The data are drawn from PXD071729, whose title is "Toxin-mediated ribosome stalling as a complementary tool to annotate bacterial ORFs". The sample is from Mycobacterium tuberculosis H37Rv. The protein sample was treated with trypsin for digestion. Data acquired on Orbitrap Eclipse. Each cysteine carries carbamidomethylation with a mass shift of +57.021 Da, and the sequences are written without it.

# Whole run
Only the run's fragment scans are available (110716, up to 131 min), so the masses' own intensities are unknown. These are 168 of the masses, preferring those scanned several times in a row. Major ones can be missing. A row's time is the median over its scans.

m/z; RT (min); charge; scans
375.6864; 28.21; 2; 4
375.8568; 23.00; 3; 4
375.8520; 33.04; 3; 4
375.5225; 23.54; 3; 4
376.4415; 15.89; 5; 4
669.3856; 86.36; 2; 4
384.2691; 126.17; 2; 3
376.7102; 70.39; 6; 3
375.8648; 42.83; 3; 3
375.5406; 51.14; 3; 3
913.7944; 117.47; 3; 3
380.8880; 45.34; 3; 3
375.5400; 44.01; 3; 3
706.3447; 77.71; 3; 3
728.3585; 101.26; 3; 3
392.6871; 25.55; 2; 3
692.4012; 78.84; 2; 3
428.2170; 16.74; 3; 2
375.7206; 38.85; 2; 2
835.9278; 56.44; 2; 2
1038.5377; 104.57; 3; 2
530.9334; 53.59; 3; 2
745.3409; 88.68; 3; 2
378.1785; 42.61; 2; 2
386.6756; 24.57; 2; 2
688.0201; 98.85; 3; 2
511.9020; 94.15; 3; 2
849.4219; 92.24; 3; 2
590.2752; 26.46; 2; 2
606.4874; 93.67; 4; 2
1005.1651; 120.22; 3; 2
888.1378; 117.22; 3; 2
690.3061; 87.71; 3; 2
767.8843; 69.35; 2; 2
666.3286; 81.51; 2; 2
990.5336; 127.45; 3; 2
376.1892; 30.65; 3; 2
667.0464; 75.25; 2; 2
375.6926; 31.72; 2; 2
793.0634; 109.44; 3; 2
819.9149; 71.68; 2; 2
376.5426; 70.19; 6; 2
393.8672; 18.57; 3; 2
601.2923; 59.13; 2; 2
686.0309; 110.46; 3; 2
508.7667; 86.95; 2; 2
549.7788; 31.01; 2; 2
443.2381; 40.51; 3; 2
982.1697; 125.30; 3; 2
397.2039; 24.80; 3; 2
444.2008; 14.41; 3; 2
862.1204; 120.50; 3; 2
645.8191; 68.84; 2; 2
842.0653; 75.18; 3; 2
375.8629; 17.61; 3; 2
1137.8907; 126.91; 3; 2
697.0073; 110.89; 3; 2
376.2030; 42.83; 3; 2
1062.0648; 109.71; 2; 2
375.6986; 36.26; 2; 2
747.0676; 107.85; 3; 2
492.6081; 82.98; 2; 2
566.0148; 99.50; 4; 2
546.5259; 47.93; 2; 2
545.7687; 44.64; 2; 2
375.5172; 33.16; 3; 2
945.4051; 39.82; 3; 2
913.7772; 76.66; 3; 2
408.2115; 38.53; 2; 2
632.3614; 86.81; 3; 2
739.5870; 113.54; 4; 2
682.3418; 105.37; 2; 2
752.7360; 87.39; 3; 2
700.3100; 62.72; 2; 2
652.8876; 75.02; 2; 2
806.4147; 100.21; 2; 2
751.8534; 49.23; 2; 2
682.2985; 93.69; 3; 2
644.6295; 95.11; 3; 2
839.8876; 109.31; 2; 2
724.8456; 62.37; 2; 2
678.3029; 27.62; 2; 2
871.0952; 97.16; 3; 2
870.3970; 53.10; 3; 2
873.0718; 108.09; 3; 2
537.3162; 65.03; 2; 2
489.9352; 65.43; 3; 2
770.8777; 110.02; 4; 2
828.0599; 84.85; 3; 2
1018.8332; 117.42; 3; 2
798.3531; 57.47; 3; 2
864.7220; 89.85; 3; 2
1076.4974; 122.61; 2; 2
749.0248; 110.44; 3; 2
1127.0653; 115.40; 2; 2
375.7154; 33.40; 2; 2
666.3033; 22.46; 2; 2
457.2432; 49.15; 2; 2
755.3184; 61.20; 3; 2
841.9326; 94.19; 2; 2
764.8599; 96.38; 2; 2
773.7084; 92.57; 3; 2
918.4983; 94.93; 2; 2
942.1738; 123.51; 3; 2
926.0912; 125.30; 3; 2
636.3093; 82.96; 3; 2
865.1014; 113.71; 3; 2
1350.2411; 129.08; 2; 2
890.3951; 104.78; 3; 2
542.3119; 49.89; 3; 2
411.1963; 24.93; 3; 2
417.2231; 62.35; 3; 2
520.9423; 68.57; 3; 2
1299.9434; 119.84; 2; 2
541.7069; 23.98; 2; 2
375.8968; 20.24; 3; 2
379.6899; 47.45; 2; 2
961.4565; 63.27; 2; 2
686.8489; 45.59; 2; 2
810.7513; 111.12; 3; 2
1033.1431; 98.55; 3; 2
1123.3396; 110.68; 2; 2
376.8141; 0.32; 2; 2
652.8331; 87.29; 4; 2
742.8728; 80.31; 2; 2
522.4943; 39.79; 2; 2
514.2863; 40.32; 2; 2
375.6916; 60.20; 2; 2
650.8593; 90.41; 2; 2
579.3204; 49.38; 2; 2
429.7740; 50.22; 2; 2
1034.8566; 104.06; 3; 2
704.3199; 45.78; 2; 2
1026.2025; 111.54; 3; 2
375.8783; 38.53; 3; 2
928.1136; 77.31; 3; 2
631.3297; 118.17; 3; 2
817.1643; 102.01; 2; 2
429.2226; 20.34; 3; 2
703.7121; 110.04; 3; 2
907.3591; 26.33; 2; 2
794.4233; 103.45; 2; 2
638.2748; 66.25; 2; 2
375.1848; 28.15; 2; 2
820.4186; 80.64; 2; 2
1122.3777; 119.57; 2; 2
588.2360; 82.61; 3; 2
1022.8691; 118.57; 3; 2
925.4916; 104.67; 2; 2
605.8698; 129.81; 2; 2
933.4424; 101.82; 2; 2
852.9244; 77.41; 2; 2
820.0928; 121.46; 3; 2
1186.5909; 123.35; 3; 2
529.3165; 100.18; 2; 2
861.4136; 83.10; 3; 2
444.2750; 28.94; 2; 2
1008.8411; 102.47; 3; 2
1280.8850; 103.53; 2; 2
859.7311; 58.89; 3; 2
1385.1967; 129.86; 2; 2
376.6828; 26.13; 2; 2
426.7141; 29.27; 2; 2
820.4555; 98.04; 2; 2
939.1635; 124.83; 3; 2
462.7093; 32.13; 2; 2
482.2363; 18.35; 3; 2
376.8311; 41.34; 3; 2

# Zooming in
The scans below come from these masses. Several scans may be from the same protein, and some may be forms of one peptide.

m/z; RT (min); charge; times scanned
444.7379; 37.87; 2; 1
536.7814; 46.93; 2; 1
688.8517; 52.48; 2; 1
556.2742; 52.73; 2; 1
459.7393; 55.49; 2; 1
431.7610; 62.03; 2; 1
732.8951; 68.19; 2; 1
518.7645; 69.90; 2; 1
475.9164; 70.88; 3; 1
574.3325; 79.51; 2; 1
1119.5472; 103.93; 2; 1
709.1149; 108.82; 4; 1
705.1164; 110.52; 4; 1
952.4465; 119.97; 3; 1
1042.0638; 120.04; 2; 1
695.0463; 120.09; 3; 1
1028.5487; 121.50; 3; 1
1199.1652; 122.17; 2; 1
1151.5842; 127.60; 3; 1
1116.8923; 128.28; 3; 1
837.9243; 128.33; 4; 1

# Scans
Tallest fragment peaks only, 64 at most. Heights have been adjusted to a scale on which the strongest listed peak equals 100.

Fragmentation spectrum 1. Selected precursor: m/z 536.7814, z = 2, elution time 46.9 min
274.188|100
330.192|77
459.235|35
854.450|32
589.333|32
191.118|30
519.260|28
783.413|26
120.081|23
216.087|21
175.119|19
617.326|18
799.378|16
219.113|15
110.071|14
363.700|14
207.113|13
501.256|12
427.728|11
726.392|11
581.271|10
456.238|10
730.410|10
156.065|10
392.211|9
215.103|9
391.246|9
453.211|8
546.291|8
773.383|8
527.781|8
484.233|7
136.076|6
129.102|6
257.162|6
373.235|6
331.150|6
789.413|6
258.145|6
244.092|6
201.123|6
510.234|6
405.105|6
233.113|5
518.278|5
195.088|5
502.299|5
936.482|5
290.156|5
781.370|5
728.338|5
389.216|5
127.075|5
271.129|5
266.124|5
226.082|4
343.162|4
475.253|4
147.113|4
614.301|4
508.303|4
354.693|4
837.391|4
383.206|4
Top hit: AFAGHSLDVR
ID confidence: 0.99
Competing matches: n/a
From: dTDP-4-dehydrorhamnose 3,5-epimerase (rmlC, P9WH11)
Assigned peaks: 175.119 = y1; 274.188 = y2; 389.216 = y3; 502.299 = y4; 589.333 = y5; 726.392 = y6; 363.700 = y6^2; 783.413 = y7; 392.211 = y7^2; 854.450 = y8; 427.728 = y8^2; 219.113 = b2; 484.233 = b5; 799.378 = b8; 257.162 = y2-17; 354.693 = y6-18^2; 383.206 = y7-18^2; 781.370 = b8-18; 191.118 = a2; 456.238 = a5; 527.781 = precursor-18^2; 195.088 = int GH; 201.123 = int SL; 215.103 = int DV; 266.124 = int AGH; 453.211 = int HSLD; 110.071 = immonium H; 120.081 = immonium F

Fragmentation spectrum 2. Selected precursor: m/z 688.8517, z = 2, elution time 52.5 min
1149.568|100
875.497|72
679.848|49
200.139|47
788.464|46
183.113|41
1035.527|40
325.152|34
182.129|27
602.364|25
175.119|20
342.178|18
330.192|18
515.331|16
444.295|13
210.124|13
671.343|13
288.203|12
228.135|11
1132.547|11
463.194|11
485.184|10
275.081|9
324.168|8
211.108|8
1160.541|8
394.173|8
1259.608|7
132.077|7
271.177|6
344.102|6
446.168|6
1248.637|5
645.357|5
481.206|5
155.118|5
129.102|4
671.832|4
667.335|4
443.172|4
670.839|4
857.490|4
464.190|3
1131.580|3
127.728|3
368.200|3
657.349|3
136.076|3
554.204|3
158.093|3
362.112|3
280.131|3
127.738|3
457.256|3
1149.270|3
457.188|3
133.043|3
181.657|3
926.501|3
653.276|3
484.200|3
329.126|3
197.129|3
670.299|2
Top hit: QVNCSVSSAGVLR
ID confidence: 0.99
Competing matches: n/a
From: dTDP-4-dehydrorhamnose 3,5-epimerase (rmlC, P9WH11)
Assigned peaks: 175.119 = y1; 288.203 = y2; 444.295 = y4; 515.331 = y5; 602.364 = y6; 788.464 = y8; 875.497 = y9; 1035.527 = y10; 1149.568 = y11; 1248.637 = y12; 228.135 = b2; 342.178 = b3; 158.093 = y1-17; 271.177 = y2-17; 857.490 = y9-18; 1132.547 = y11-17; 210.124 = b2-18; 211.108 = b2-17; 324.168 = b3-18; 325.152 = b3-17; 484.200 = b4-18; 485.184 = b4-17; 670.299 = b6-18; 200.139 = a2; 679.848 = precursor-18^2; 275.081 = int NC; 344.102 = int NCS-18; 362.112 = int NCS; 133.043 = immonium C(cam)

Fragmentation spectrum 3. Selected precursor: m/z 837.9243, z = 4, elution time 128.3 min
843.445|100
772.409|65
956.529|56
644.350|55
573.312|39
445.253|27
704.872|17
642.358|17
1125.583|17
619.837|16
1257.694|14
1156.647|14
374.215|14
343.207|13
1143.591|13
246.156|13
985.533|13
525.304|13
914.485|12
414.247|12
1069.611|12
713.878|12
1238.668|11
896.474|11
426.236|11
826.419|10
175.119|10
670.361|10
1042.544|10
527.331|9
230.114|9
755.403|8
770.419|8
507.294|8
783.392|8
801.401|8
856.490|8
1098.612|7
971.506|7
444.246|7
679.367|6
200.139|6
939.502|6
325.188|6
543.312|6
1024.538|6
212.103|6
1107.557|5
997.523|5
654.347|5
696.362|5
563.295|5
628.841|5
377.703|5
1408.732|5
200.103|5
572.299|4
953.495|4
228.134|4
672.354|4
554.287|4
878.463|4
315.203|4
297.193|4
Top hit: GIGATENAEGFTTQTMVADTAALIETLDIAPAR
ID confidence: 0.90
Competing matches: n/a
From: Putative non-heme bromoperoxidase BpoC (bpoC, P9WNH1)
Assigned peaks: 175.119 = y1; 246.156 = y2; 343.207 = y3; 414.247 = y4; 527.331 = y5; 642.358 = y6; 856.490 = y8; 985.533 = y9; 1098.612 = y10; 228.134 = b3; 200.139 = a3

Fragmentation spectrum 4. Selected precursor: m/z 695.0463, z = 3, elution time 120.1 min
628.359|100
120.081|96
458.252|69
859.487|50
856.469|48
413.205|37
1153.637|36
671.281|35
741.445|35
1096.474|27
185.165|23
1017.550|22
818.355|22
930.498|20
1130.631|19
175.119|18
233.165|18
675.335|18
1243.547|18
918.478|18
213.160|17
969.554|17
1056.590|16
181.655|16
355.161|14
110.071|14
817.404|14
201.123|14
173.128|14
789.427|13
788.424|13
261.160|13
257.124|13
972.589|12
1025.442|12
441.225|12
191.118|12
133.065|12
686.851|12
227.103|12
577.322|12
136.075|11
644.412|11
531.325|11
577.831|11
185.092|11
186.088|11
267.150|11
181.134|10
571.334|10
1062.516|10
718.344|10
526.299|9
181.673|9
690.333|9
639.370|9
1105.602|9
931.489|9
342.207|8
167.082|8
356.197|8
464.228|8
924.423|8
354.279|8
Top hit: VLEFGELAAPSLDIGIPWR
ID confidence: 0.99
Competing matches: n/a
From: Putative cytochrome P450 140 (cyp140, P9WPL9)
Assigned peaks: 175.119 = y1; 458.252 = y3; 571.334 = y4; 628.359 = y5; 741.445 = y6; 856.469 = y7; 969.554 = y8; 1056.590 = y9; 1153.637 = y10; 577.322 = y10^2; 213.160 = b2; 342.207 = b3; 675.335 = b6; 788.424 = b7; 930.498 = b9; 441.225 = y3-17; 789.427 = y15-17^2; 185.165 = a2; 167.082 = int PS-18; 173.128 = int SL-28; 185.092 = int PS; 201.123 = int SL; 413.205 = int PSLD; 120.081 = immonium F
Probable co-eluting peptide: ANAVVAIAGSSGLIGSALTAALR (3+), giving 186.088 = b2; 257.124 = b3; 526.299 = b6; 531.325 = y5; 644.412 = y6; 972.589 = y10

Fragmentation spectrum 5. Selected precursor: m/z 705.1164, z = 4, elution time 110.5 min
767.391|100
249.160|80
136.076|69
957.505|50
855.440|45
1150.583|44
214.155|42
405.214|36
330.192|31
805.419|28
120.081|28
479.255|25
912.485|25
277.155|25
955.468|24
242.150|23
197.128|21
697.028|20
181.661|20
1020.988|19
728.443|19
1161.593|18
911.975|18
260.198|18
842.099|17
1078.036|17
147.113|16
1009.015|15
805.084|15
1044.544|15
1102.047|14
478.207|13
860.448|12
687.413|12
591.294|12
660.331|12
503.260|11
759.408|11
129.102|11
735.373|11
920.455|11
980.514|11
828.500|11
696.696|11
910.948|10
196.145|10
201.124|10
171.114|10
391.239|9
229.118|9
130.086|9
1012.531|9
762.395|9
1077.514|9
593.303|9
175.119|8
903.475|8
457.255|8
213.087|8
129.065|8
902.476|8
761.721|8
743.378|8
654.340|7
Top hit: YLQIPDAGHLGFFERPEAVNTAMLK
ID confidence: 0.99
Competing matches: n/a
From: Putative non-heme bromoperoxidase BpoC (bpoC, P9WNH1)
Assigned peaks: 147.113 = y1; 260.198 = y2; 391.239 = y3; 855.440 = y15^2; 911.975 = y16^2; 980.514 = y17^2; 1009.015 = y18^2; 1044.544 = y19^2; 696.696 = y19^3; 1102.047 = y20^2; 1150.583 = y21^2; 767.391 = y21^3; 805.084 = y22^3; 277.155 = b2; 405.214 = b3; 129.102 = y1-18; 130.086 = y1-17; 759.408 = y7-17; 903.475 = y16-17^2; 249.160 = a2; 129.065 = int AG; 213.087 = int PD; 214.155 = int LQ-28; 242.150 = int LQ; 478.207 = int PDAGH; 591.294 = int PDAGHL; 120.081 = immonium F; 136.076 = immonium Y; 697.028 = y19^3+i; 805.419 = y22^3+i; 912.485 = y16^2+i
Probable co-eluting peptide: VALIDGTWVGFPTVDQIER (3+), giving 171.114 = b2; 175.119 = y1; 660.331 = y5; 860.448 = y7; 957.505 = y8; 1161.593 = y10

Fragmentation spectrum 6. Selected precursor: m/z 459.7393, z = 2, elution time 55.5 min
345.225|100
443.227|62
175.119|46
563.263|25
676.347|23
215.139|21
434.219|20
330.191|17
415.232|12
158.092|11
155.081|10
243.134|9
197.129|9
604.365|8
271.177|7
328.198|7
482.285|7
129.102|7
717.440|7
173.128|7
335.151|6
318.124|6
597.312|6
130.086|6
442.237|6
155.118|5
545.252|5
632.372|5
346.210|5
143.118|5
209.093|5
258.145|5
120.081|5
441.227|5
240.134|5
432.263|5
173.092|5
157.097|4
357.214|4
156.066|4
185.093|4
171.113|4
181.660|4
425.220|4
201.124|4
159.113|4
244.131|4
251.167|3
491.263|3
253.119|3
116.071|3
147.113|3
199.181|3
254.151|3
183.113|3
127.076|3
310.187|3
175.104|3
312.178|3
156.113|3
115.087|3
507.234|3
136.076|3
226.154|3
Top hit: ELLEVCR
ID confidence: 0.98
Competing matches: n/a
From: 8-amino-7-oxononanoate synthase 1 (bioF1, P9WQ87)
Assigned peaks: 175.119 = y1; 335.151 = y2; 434.219 = y3; 563.263 = y4; 676.347 = y5; 243.134 = b2; 158.092 = y1-17; 318.124 = y2-17; 545.252 = y4-18; 215.139 = a2

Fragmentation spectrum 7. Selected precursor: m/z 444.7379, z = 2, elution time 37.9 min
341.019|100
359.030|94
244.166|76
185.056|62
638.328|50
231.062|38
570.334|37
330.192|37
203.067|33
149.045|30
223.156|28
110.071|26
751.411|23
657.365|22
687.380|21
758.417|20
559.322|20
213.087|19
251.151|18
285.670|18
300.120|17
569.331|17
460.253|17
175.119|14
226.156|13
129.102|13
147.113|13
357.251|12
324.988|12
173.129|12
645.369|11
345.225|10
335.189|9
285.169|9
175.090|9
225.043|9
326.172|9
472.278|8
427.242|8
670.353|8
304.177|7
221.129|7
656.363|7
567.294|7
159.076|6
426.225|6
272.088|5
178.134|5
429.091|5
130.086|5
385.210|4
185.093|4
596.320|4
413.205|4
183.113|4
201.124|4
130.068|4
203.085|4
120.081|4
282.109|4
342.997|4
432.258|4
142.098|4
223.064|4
Top hit: HLAFSTGR
ID confidence: 0.99
Competing matches: n/a
From: Putative cytochrome P450 140 (cyp140, P9WPL9)
Assigned peaks: 175.119 = y1; 567.294 = y5; 638.328 = y6; 751.411 = y7; 251.151 = b2; 304.177 = b3-18; 223.156 = a2; 110.071 = immonium H; 120.081 = immonium F
Probable co-eluting peptide: DDSPDLPK (2+), giving 147.113 = y1; 231.062 = b2; 244.166 = y2; 357.251 = y3; 472.278 = y4; 569.331 = y5; 656.363 = y6

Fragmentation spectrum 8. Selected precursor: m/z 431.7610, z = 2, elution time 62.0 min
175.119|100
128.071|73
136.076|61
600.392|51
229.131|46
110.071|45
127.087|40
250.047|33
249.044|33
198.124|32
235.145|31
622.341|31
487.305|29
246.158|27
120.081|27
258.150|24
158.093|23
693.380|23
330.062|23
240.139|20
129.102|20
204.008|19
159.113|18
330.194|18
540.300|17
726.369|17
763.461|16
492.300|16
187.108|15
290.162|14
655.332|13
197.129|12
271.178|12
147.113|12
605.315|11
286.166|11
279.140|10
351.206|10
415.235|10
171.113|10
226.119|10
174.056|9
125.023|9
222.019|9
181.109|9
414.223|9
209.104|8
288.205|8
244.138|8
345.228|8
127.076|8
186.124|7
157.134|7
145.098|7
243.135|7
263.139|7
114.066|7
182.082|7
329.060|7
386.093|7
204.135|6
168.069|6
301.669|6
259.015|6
Top hit: VYLAQLR
ID confidence: 0.98
Competing matches: n/a
From: Transcriptional regulatory protein KdpE (kdpE, P9WGN1)
Assigned peaks: 175.119 = y1; 288.205 = y2; 487.305 = y4; 600.392 = y5; 763.461 = y6; 263.139 = b2; 158.093 = y1-17; 271.178 = y2-17; 235.145 = a2; 136.076 = immonium Y

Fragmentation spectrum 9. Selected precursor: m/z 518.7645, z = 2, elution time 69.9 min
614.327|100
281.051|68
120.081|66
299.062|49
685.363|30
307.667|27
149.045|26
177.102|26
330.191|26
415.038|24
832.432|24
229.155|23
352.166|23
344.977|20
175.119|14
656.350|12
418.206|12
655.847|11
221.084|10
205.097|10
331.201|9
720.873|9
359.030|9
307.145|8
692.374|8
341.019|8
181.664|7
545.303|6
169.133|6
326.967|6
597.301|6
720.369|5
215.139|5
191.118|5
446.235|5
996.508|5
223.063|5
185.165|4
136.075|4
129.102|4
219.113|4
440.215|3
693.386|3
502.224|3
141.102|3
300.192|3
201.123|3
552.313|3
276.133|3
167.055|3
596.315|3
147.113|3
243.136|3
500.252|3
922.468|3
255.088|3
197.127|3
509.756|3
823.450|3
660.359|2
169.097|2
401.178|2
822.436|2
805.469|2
Top hit: GFFAPVGGER
ID confidence: 0.99
Competing matches: n/a
From: Probable nonspecific lipid-transfer protein (Rv1627c, O06144)
Assigned peaks: 175.119 = y1; 418.206 = y4; 614.327 = y6; 307.667 = y6^2; 685.363 = y7; 832.432 = y8; 205.097 = b2; 352.166 = b3; 401.178 = y4-17; 500.252 = y5-17; 596.315 = y6-18; 597.301 = y6-17; 177.102 = a2; 509.756 = precursor-18^2; 141.102 = int AP-28; 169.097 = int AP; 169.133 = int PV-28; 191.118 = int FA-28; 197.127 = int PV; 219.113 = int FA; 440.215 = int PVGGE; 120.081 = immonium F

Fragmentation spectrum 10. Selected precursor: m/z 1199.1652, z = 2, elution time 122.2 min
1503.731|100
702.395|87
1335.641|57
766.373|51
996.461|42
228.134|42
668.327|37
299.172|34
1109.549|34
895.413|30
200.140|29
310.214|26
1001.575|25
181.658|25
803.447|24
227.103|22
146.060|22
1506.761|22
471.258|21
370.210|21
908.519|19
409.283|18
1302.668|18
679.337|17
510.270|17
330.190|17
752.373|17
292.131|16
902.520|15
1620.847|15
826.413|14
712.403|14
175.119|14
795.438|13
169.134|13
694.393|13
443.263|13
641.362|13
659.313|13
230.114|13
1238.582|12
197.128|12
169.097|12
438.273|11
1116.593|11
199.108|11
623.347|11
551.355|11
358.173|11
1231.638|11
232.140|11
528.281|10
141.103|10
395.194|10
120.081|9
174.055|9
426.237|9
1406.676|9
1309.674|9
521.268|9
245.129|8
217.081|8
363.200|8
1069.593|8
Top hit: NIAAPVLVIGFADDVVTPPYLGR
ID confidence: 0.99
Competing matches: n/a
From: Putative non-heme bromoperoxidase BpoC (bpoC, P9WNH1)
Assigned peaks: 175.119 = y1; 232.140 = y2; 702.395 = y6; 803.447 = y7; 902.520 = y8; 1001.575 = y9; 1116.593 = y10; 1231.638 = y11; 1302.668 = y12; 1506.761 = y14; 228.134 = b2; 299.172 = b3; 370.210 = b4; 200.140 = a2; 310.214 = int PVL; 409.283 = int PVLV; 471.258 = int PPYL; 528.281 = int PPYLG; 120.081 = immonium F

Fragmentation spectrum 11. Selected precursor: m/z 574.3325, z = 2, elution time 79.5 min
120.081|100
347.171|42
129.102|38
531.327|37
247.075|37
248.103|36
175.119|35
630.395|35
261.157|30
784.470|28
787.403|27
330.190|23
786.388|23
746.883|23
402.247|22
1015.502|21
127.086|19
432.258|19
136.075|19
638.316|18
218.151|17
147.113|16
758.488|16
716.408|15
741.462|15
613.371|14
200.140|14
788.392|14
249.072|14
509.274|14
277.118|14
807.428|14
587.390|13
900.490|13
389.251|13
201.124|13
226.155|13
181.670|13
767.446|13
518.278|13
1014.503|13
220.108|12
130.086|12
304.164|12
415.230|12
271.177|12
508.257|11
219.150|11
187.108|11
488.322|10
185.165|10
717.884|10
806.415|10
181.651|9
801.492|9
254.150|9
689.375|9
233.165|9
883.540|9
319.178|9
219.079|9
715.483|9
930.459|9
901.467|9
Top hit: GALK[Carbamyl]GFVISGR
ID confidence: 0.40
Competing matches: n/a
From: Peptidase (Rv3847, P96230), if the peptide is right
Assigned peaks: 175.119 = y1; 319.178 = y3; 432.258 = y4; 531.327 = y5; 716.408 = b7; 415.230 = y4-17; 120.081 = immonium F

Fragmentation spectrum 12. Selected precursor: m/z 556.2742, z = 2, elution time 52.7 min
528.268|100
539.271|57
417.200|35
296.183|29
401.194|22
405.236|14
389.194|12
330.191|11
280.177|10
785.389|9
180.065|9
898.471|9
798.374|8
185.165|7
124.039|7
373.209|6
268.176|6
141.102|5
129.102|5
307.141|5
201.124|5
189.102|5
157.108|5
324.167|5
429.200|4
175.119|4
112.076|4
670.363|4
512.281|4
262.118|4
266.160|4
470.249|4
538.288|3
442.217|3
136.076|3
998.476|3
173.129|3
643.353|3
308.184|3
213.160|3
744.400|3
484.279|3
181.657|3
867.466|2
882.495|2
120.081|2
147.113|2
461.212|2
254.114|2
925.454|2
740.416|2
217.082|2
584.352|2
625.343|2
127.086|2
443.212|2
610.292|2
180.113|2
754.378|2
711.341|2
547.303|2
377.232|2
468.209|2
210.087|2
Top hit: DELEDVVHR
ID confidence: 0.90
Competing matches: n/a
From: Nuclear transport factor 2 family protein (Rv0762c, I6XW93)
Assigned peaks: 175.119 = y1; 625.343 = y5; 754.378 = y6; 867.466 = y7; 157.108 = y1-18; 217.082 = a2

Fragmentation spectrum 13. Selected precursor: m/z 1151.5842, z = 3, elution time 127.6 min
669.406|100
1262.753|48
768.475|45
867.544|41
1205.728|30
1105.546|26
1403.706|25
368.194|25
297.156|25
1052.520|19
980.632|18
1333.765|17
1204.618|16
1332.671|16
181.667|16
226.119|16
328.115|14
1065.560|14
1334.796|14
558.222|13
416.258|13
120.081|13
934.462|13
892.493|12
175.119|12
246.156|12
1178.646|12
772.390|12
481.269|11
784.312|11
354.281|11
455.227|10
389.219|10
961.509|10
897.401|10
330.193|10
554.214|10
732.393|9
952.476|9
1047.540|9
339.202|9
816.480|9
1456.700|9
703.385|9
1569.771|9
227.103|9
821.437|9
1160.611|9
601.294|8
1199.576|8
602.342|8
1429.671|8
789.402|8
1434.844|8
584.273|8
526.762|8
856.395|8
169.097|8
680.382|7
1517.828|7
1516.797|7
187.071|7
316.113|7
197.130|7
Top hit: VPVNPSGGLACFGEAIPAQAIAQVCELTWQLR
ID confidence: 0.99
Competing matches: n/a
From: Probable nonspecific lipid-transfer protein (Rv1627c, O06144)
Assigned peaks: 175.119 = y1; 416.258 = y3; 602.342 = y4; 703.385 = y5; 816.480 = y6; 1105.546 = y8; 1204.618 = y9; 1332.671 = y10; 1403.706 = y11; 1516.797 = y12; 197.130 = b2; 821.437 = b9; 892.493 = b10; 1052.520 = b11; 1199.576 = b12; 1456.700 = b15; 1569.771 = b16; 297.156 = int PAQ; 368.194 = int PAQA; 120.081 = immonium F

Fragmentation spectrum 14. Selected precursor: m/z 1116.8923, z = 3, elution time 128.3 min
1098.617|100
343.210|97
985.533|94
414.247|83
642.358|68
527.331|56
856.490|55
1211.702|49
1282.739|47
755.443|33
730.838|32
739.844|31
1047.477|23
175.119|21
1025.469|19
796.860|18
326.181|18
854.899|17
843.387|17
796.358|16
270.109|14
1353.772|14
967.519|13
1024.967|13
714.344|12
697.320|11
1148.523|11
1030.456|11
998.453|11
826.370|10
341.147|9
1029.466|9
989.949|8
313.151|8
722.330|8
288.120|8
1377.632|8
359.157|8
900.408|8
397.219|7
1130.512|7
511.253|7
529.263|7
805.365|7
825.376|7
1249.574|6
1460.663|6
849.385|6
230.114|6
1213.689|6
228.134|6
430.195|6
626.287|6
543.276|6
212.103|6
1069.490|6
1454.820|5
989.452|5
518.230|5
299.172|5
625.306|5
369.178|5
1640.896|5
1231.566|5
The same neutral mass as scan 3, at another charge and at about the same time. Recurring here: that scan's y1, y3, y4, y5, y6, y8, y9 and y10.
Top hit: GIGATENAEGFTTQTMVADTAALIETLDIAPAR
ID confidence: 0.99
Competing matches: n/a
From: Putative non-heme bromoperoxidase BpoC (bpoC, P9WNH1)
Assigned peaks: 175.119 = y1; 343.210 = y3; 414.247 = y4; 527.331 = y5; 642.358 = y6; 755.443 = y7; 856.490 = y8; 985.533 = y9; 1098.617 = y10; 1211.702 = y11; 1282.739 = y12; 1353.772 = y13; 1454.820 = y14; 1640.896 = y16; 228.134 = b3; 299.172 = b4; 529.263 = b6; 714.344 = b8; 843.387 = b9; 900.408 = b10; 1047.477 = b11; 1148.523 = b12; 1249.574 = b13; 1377.632 = b14; 326.181 = y3-17; 397.219 = y4-17; 967.519 = y9-18; 511.253 = b6-18; 697.320 = b8-17; 825.376 = b9-18; 1029.466 = b11-18; 1030.456 = b11-17; 1130.512 = b12-18; 1231.566 = b13-18; 1460.663 = b15-18; 212.103 = int TQ-18; 230.114 = int TQ; 270.109 = int ADT-18; 288.120 = int ADT; 359.157 = int GATE

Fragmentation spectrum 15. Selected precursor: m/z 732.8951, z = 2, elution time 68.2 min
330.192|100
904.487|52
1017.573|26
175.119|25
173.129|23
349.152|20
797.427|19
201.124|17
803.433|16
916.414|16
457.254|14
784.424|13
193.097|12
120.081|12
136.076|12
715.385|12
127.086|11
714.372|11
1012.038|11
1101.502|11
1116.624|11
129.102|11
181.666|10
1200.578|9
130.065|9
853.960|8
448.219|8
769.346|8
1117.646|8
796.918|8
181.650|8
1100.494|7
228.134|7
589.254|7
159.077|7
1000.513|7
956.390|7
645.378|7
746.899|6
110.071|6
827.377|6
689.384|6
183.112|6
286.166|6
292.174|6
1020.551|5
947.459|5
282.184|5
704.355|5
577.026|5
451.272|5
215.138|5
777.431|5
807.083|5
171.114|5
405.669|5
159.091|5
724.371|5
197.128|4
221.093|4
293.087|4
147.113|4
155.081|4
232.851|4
Top hit: GYQVITASTGAGALR
ID confidence: 0.99
Competing matches: n/a
From: Transcriptional regulatory protein KdpE (kdpE, P9WGN1)
Assigned peaks: 175.119 = y1; 803.433 = y9; 904.487 = y10; 1017.573 = y11; 221.093 = b2; 349.152 = b3; 448.219 = b4; 715.385 = b7-18; 193.097 = a2; 136.076 = immonium Y

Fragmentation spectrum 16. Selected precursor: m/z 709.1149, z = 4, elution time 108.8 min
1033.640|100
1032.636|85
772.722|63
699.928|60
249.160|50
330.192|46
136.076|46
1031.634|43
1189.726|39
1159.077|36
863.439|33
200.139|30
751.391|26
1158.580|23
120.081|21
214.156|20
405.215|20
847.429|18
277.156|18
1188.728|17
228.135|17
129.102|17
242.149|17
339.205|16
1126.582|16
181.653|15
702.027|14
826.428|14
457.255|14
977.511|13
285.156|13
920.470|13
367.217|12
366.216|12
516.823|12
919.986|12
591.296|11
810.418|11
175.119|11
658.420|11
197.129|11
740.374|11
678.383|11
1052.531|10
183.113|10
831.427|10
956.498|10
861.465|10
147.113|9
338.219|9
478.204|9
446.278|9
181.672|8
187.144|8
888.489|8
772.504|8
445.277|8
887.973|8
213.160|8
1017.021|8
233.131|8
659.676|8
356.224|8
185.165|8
Relative to scan 5, the neutral mass is about 15.99 Da heavier. Shared peaks include scan 5's b2, b3 and y1. Moved by the same mass, divided by the ion's charge: that scan's y15^2 to 863.439, y16^2 to 919.986, y18^2 to 1017.021, y19^2 to 1052.531, y19^3 to 702.027.
Top hit: YLQIPDAGHLGFFERPEAVNTAM[Oxidation]LK
ID confidence: 0.90
Competing matches: n/a
From: Putative non-heme bromoperoxidase BpoC (bpoC, P9WNH1)
Assigned peaks: 147.113 = y1; 863.439 = y15^2; 919.986 = y16^2; 1017.021 = y18^2; 1052.531 = y19^2; 702.027 = y19^3; 740.374 = y20^3; 1158.580 = y21^2; 772.722 = y21^3; 810.418 = y22^3; 277.156 = b2; 405.215 = b3; 129.102 = y1-18; 1126.582 = y21-64^2; 249.160 = a2; 285.156 = int AVN; 339.205 = int QIP; 478.204 = int PDAGH; 120.081 = immonium F; 136.076 = immonium Y; 1159.077 = y21^2+i

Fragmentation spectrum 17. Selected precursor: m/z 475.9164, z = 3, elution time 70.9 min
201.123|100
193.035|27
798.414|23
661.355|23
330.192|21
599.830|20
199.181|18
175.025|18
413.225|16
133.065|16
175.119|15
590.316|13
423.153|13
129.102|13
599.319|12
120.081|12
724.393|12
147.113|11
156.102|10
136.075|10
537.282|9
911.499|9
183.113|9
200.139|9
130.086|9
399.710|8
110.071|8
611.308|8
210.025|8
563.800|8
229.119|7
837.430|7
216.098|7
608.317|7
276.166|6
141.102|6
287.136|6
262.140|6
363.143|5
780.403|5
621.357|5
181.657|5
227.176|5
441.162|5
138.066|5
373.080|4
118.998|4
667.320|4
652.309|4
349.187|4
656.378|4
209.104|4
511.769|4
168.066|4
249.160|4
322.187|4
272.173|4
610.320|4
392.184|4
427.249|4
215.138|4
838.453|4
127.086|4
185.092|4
Top hit: DIASQIHAISGADK
ID confidence: 0.99
Competing matches: n/a
From: Oligopeptide-binding protein OppA (oppA, P9WGU5)
Assigned peaks: 147.113 = y1; 262.140 = y2; 590.316 = y6; 661.355 = y7; 798.414 = y8; 399.710 = y8^2; 911.499 = y9; 563.800 = y11^2; 599.319 = y12^2; 229.119 = b2; 129.102 = y1-18; 130.086 = y1-17; 780.403 = y8-18; 511.769 = y10-17^2; 610.320 = b6-18; 611.308 = b6-17; 201.123 = a2; 216.098 = int SGA; 287.136 = int ASQ; 322.187 = int IHA; 110.071 = immonium H

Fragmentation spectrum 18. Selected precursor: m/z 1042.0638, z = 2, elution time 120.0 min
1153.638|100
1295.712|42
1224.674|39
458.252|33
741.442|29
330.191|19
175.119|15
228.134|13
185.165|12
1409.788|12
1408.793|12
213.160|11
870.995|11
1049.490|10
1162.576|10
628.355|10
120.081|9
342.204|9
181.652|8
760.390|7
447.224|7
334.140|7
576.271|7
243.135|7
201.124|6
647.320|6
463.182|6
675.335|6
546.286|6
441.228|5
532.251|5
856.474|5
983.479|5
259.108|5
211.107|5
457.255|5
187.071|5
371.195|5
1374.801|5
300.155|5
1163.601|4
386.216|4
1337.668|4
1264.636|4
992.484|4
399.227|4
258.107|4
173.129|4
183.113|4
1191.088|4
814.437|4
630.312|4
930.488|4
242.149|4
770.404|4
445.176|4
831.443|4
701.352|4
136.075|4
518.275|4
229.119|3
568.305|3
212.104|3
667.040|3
Same neutral mass as scan 4, in a different charge state and at about the same time. Recurring here: scan 4's b6, b9, y1, y3, y5, y6, y7 and y10.
Top hit: VLEFGELAAPSLDIGIPWR
ID confidence: 0.99
Competing matches: n/a
From: Putative cytochrome P450 140 (cyp140, P9WPL9)
Assigned peaks: 175.119 = y1; 458.252 = y3; 628.355 = y5; 741.442 = y6; 856.474 = y7; 1153.638 = y10; 1224.674 = y11; 1295.712 = y12; 1408.793 = y13; 213.160 = b2; 342.204 = b3; 546.286 = b5; 675.335 = b6; 930.488 = b9; 441.228 = y3-17; 770.404 = b7-18; 185.165 = a2; 173.129 = int SL-28; 183.113 = int SL-18; 187.071 = int GE; 201.124 = int SL; 229.119 = int LD; 243.135 = int LE; 300.155 = int GEL; 334.140 = int EFG; 371.195 = int GELA; 399.227 = int LDIG; 447.224 = int LEFG; 463.182 = int EFGE; 120.081 = immonium F; 1409.788 = y13+i

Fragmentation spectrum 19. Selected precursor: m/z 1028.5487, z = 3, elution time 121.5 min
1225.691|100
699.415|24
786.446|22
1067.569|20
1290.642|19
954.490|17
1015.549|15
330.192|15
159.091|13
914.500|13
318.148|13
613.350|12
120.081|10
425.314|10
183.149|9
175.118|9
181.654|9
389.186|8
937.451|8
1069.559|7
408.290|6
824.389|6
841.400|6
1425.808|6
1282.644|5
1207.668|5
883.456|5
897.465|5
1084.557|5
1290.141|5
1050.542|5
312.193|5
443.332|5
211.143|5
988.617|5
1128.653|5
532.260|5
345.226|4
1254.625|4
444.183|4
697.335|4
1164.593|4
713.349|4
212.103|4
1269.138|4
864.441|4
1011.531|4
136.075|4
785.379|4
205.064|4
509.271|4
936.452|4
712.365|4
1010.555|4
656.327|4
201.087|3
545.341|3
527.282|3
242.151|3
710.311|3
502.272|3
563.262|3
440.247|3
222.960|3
Top hit: ALANQVDELIWAEGFSLPLTQSPGTVAVR picked at isotope +1
ID confidence: 0.99
Competing matches: n/a
From: Oligopeptide-binding protein OppA (oppA, P9WGU5)
Assigned peaks: 175.118 = y1; 345.226 = y3; 545.341 = y5; 699.415 = y7; 786.446 = y8; 914.500 = y9; 1015.549 = y10; 1128.653 = y11; 1225.691 = y12; 613.350 = y12^2; 1425.808 = y14; 712.365 = b7; 841.400 = b8; 954.490 = b9; 1067.569 = b10; 897.465 = y9-17; 1207.668 = y12-18; 824.389 = b8-17; 937.451 = b9-17; 1050.542 = b10-17; 183.149 = int LP-28; 201.087 = int AE; 211.143 = int LP; 312.193 = int PLT; 440.247 = int PLTQ; 527.282 = int PLTQS; 120.081 = immonium F; 159.091 = immonium W

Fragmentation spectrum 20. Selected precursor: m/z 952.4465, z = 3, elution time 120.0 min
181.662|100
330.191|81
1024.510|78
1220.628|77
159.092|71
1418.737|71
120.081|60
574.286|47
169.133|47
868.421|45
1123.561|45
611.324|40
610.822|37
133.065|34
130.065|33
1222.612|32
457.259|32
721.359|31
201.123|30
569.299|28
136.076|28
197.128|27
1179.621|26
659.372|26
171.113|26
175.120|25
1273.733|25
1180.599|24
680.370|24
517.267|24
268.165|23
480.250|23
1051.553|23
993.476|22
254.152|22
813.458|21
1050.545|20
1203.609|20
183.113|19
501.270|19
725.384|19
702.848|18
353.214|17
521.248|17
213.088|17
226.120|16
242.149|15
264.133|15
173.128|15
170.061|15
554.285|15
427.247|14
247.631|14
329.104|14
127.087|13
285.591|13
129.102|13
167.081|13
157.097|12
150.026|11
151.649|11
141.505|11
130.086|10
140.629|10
Top hit: EVADEMGFGDTWVPTPVGVFFGPDGTK
ID confidence: 0.90
Competing matches: n/a
From: Cholesterol oxidase (choD, P9WMV9)
Assigned peaks: 517.267 = y5; 574.286 = y6; 721.359 = y7; 868.421 = y8; 1024.510 = y10; 1123.561 = y11; 1220.628 = y12; 610.822 = y12^2; 1418.737 = y14; 129.102 = y1-18; 130.086 = y1-17; 1203.609 = y12-17; 201.123 = a2; 254.152 = int PVG; 120.081 = immonium F; 159.092 = immonium W; 611.324 = y12^2+i

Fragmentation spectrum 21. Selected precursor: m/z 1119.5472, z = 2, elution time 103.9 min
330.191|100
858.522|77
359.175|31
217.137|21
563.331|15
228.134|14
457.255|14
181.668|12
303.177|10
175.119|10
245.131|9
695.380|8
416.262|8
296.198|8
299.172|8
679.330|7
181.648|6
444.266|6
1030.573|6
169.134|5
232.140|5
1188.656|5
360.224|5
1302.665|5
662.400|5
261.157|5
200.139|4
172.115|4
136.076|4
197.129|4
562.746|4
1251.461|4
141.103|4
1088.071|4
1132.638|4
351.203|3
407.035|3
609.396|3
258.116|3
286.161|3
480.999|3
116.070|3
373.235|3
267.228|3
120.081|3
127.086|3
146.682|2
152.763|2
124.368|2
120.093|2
Top hit: MINLAYDDNGTGDPVVFIAGR
ID confidence: 0.99
Competing matches: n/a
From: Putative non-heme bromoperoxidase BpoC (bpoC, P9WNH1)
Assigned peaks: 175.119 = y1; 232.140 = y2; 303.177 = y3; 416.262 = y4; 563.331 = y5; 662.400 = y6; 858.522 = y8; 1030.573 = y10; 1302.665 = y13; 245.131 = b2; 359.175 = b3; 217.137 = a2; 169.134 = int PV-28; 197.129 = int PV; 200.139 = int IN-28; 228.134 = int IN; 296.198 = int PVV; 299.172 = int NLA; 120.081 = immonium F; 136.076 = immonium Y

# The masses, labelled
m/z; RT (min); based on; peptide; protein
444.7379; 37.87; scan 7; HLAFSTGR; cyp140
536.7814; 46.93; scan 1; AFAGHSLDVR; rmlC
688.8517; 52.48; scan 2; QVNCSVSSAGVLR; rmlC
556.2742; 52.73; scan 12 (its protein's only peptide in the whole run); DELEDVVHR; Nuclear transport factor 2 family protein (I6XW93) (rests on one peptide)
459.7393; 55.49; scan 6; ELLEVCR; bioF1
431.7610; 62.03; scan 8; VYLAQLR; kdpE
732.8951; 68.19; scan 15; GYQVITASTGAGALR; kdpE
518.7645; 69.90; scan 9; GFFAPVGGER; Probable nonspecific lipid-transfer protein (O06144)
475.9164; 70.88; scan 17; DIASQIHAISGADK; oppA
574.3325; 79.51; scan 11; GALK[Carbamyl]GFVISGR (only a guess); Peptidase (P96230), if the peptide is right
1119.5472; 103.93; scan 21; MINLAYDDNGTGDPVVFIAGR; bpoC
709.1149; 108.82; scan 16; YLQIPDAGHLGFFERPEAVNTAM[Oxidation]LK; bpoC
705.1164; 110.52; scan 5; YLQIPDAGHLGFFERPEAVNTAMLK; bpoC
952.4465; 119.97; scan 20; EVADEMGFGDTWVPTPVGVFFGPDGTK; choD
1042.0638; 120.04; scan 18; VLEFGELAAPSLDIGIPWR; cyp140
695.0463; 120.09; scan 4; VLEFGELAAPSLDIGIPWR; cyp140
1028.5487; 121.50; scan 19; ALANQVDELIWAEGFSLPLTQSPGTVAVR picked at isotope +1; oppA
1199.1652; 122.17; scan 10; NIAAPVLVIGFADDVVTPPYLGR; bpoC
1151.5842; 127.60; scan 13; VPVNPSGGLACFGEAIPAQAIAQVCELTWQLR; Probable nonspecific lipid-transfer protein (O06144)
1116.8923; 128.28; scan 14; GIGATENAEGFTTQTMVADTAALIETLDIAPAR; bpoC
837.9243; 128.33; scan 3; GIGATENAEGFTTQTMVADTAALIETLDIAPAR; bpoC

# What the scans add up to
- Scans 1 and 2: 2 peptides of dTDP-4-dehydrorhamnose 3,5-epimerase (rmlC, P9WH11). These scans cover residues 37-59 of its 202 residues.
- Scans 3, 5, 10, 14, 16 and 21: 4 peptides of Putative non-heme bromoperoxidase BpoC (bpoC, P9WNH1). These scans cover residues 1-21, 50-82, 198-220 and 231-255 of its 262 residues.
- Scans 4, 7 and 18: 2 peptides of Putative cytochrome P450 140 (cyp140, P9WPL9). These scans cover residues 189-207 and 371-378 of its 438 residues.
- Scans 8 and 15: 2 peptides of Transcriptional regulatory protein KdpE (kdpE, P9WGN1). These scans cover residues 25-39 and 195-201 of its 226 residues.
- Scans 9 and 13: 2 peptides of Probable nonspecific lipid-transfer protein (Rv1627c, O06144). These scans cover residues 121-130 and 339-370 of its 402 residues.
- Scans 17 and 19: 2 peptides of Oligopeptide-binding protein OppA (oppA, P9WGU5). These scans cover residues 174-187 and 539-567 of its 591 residues.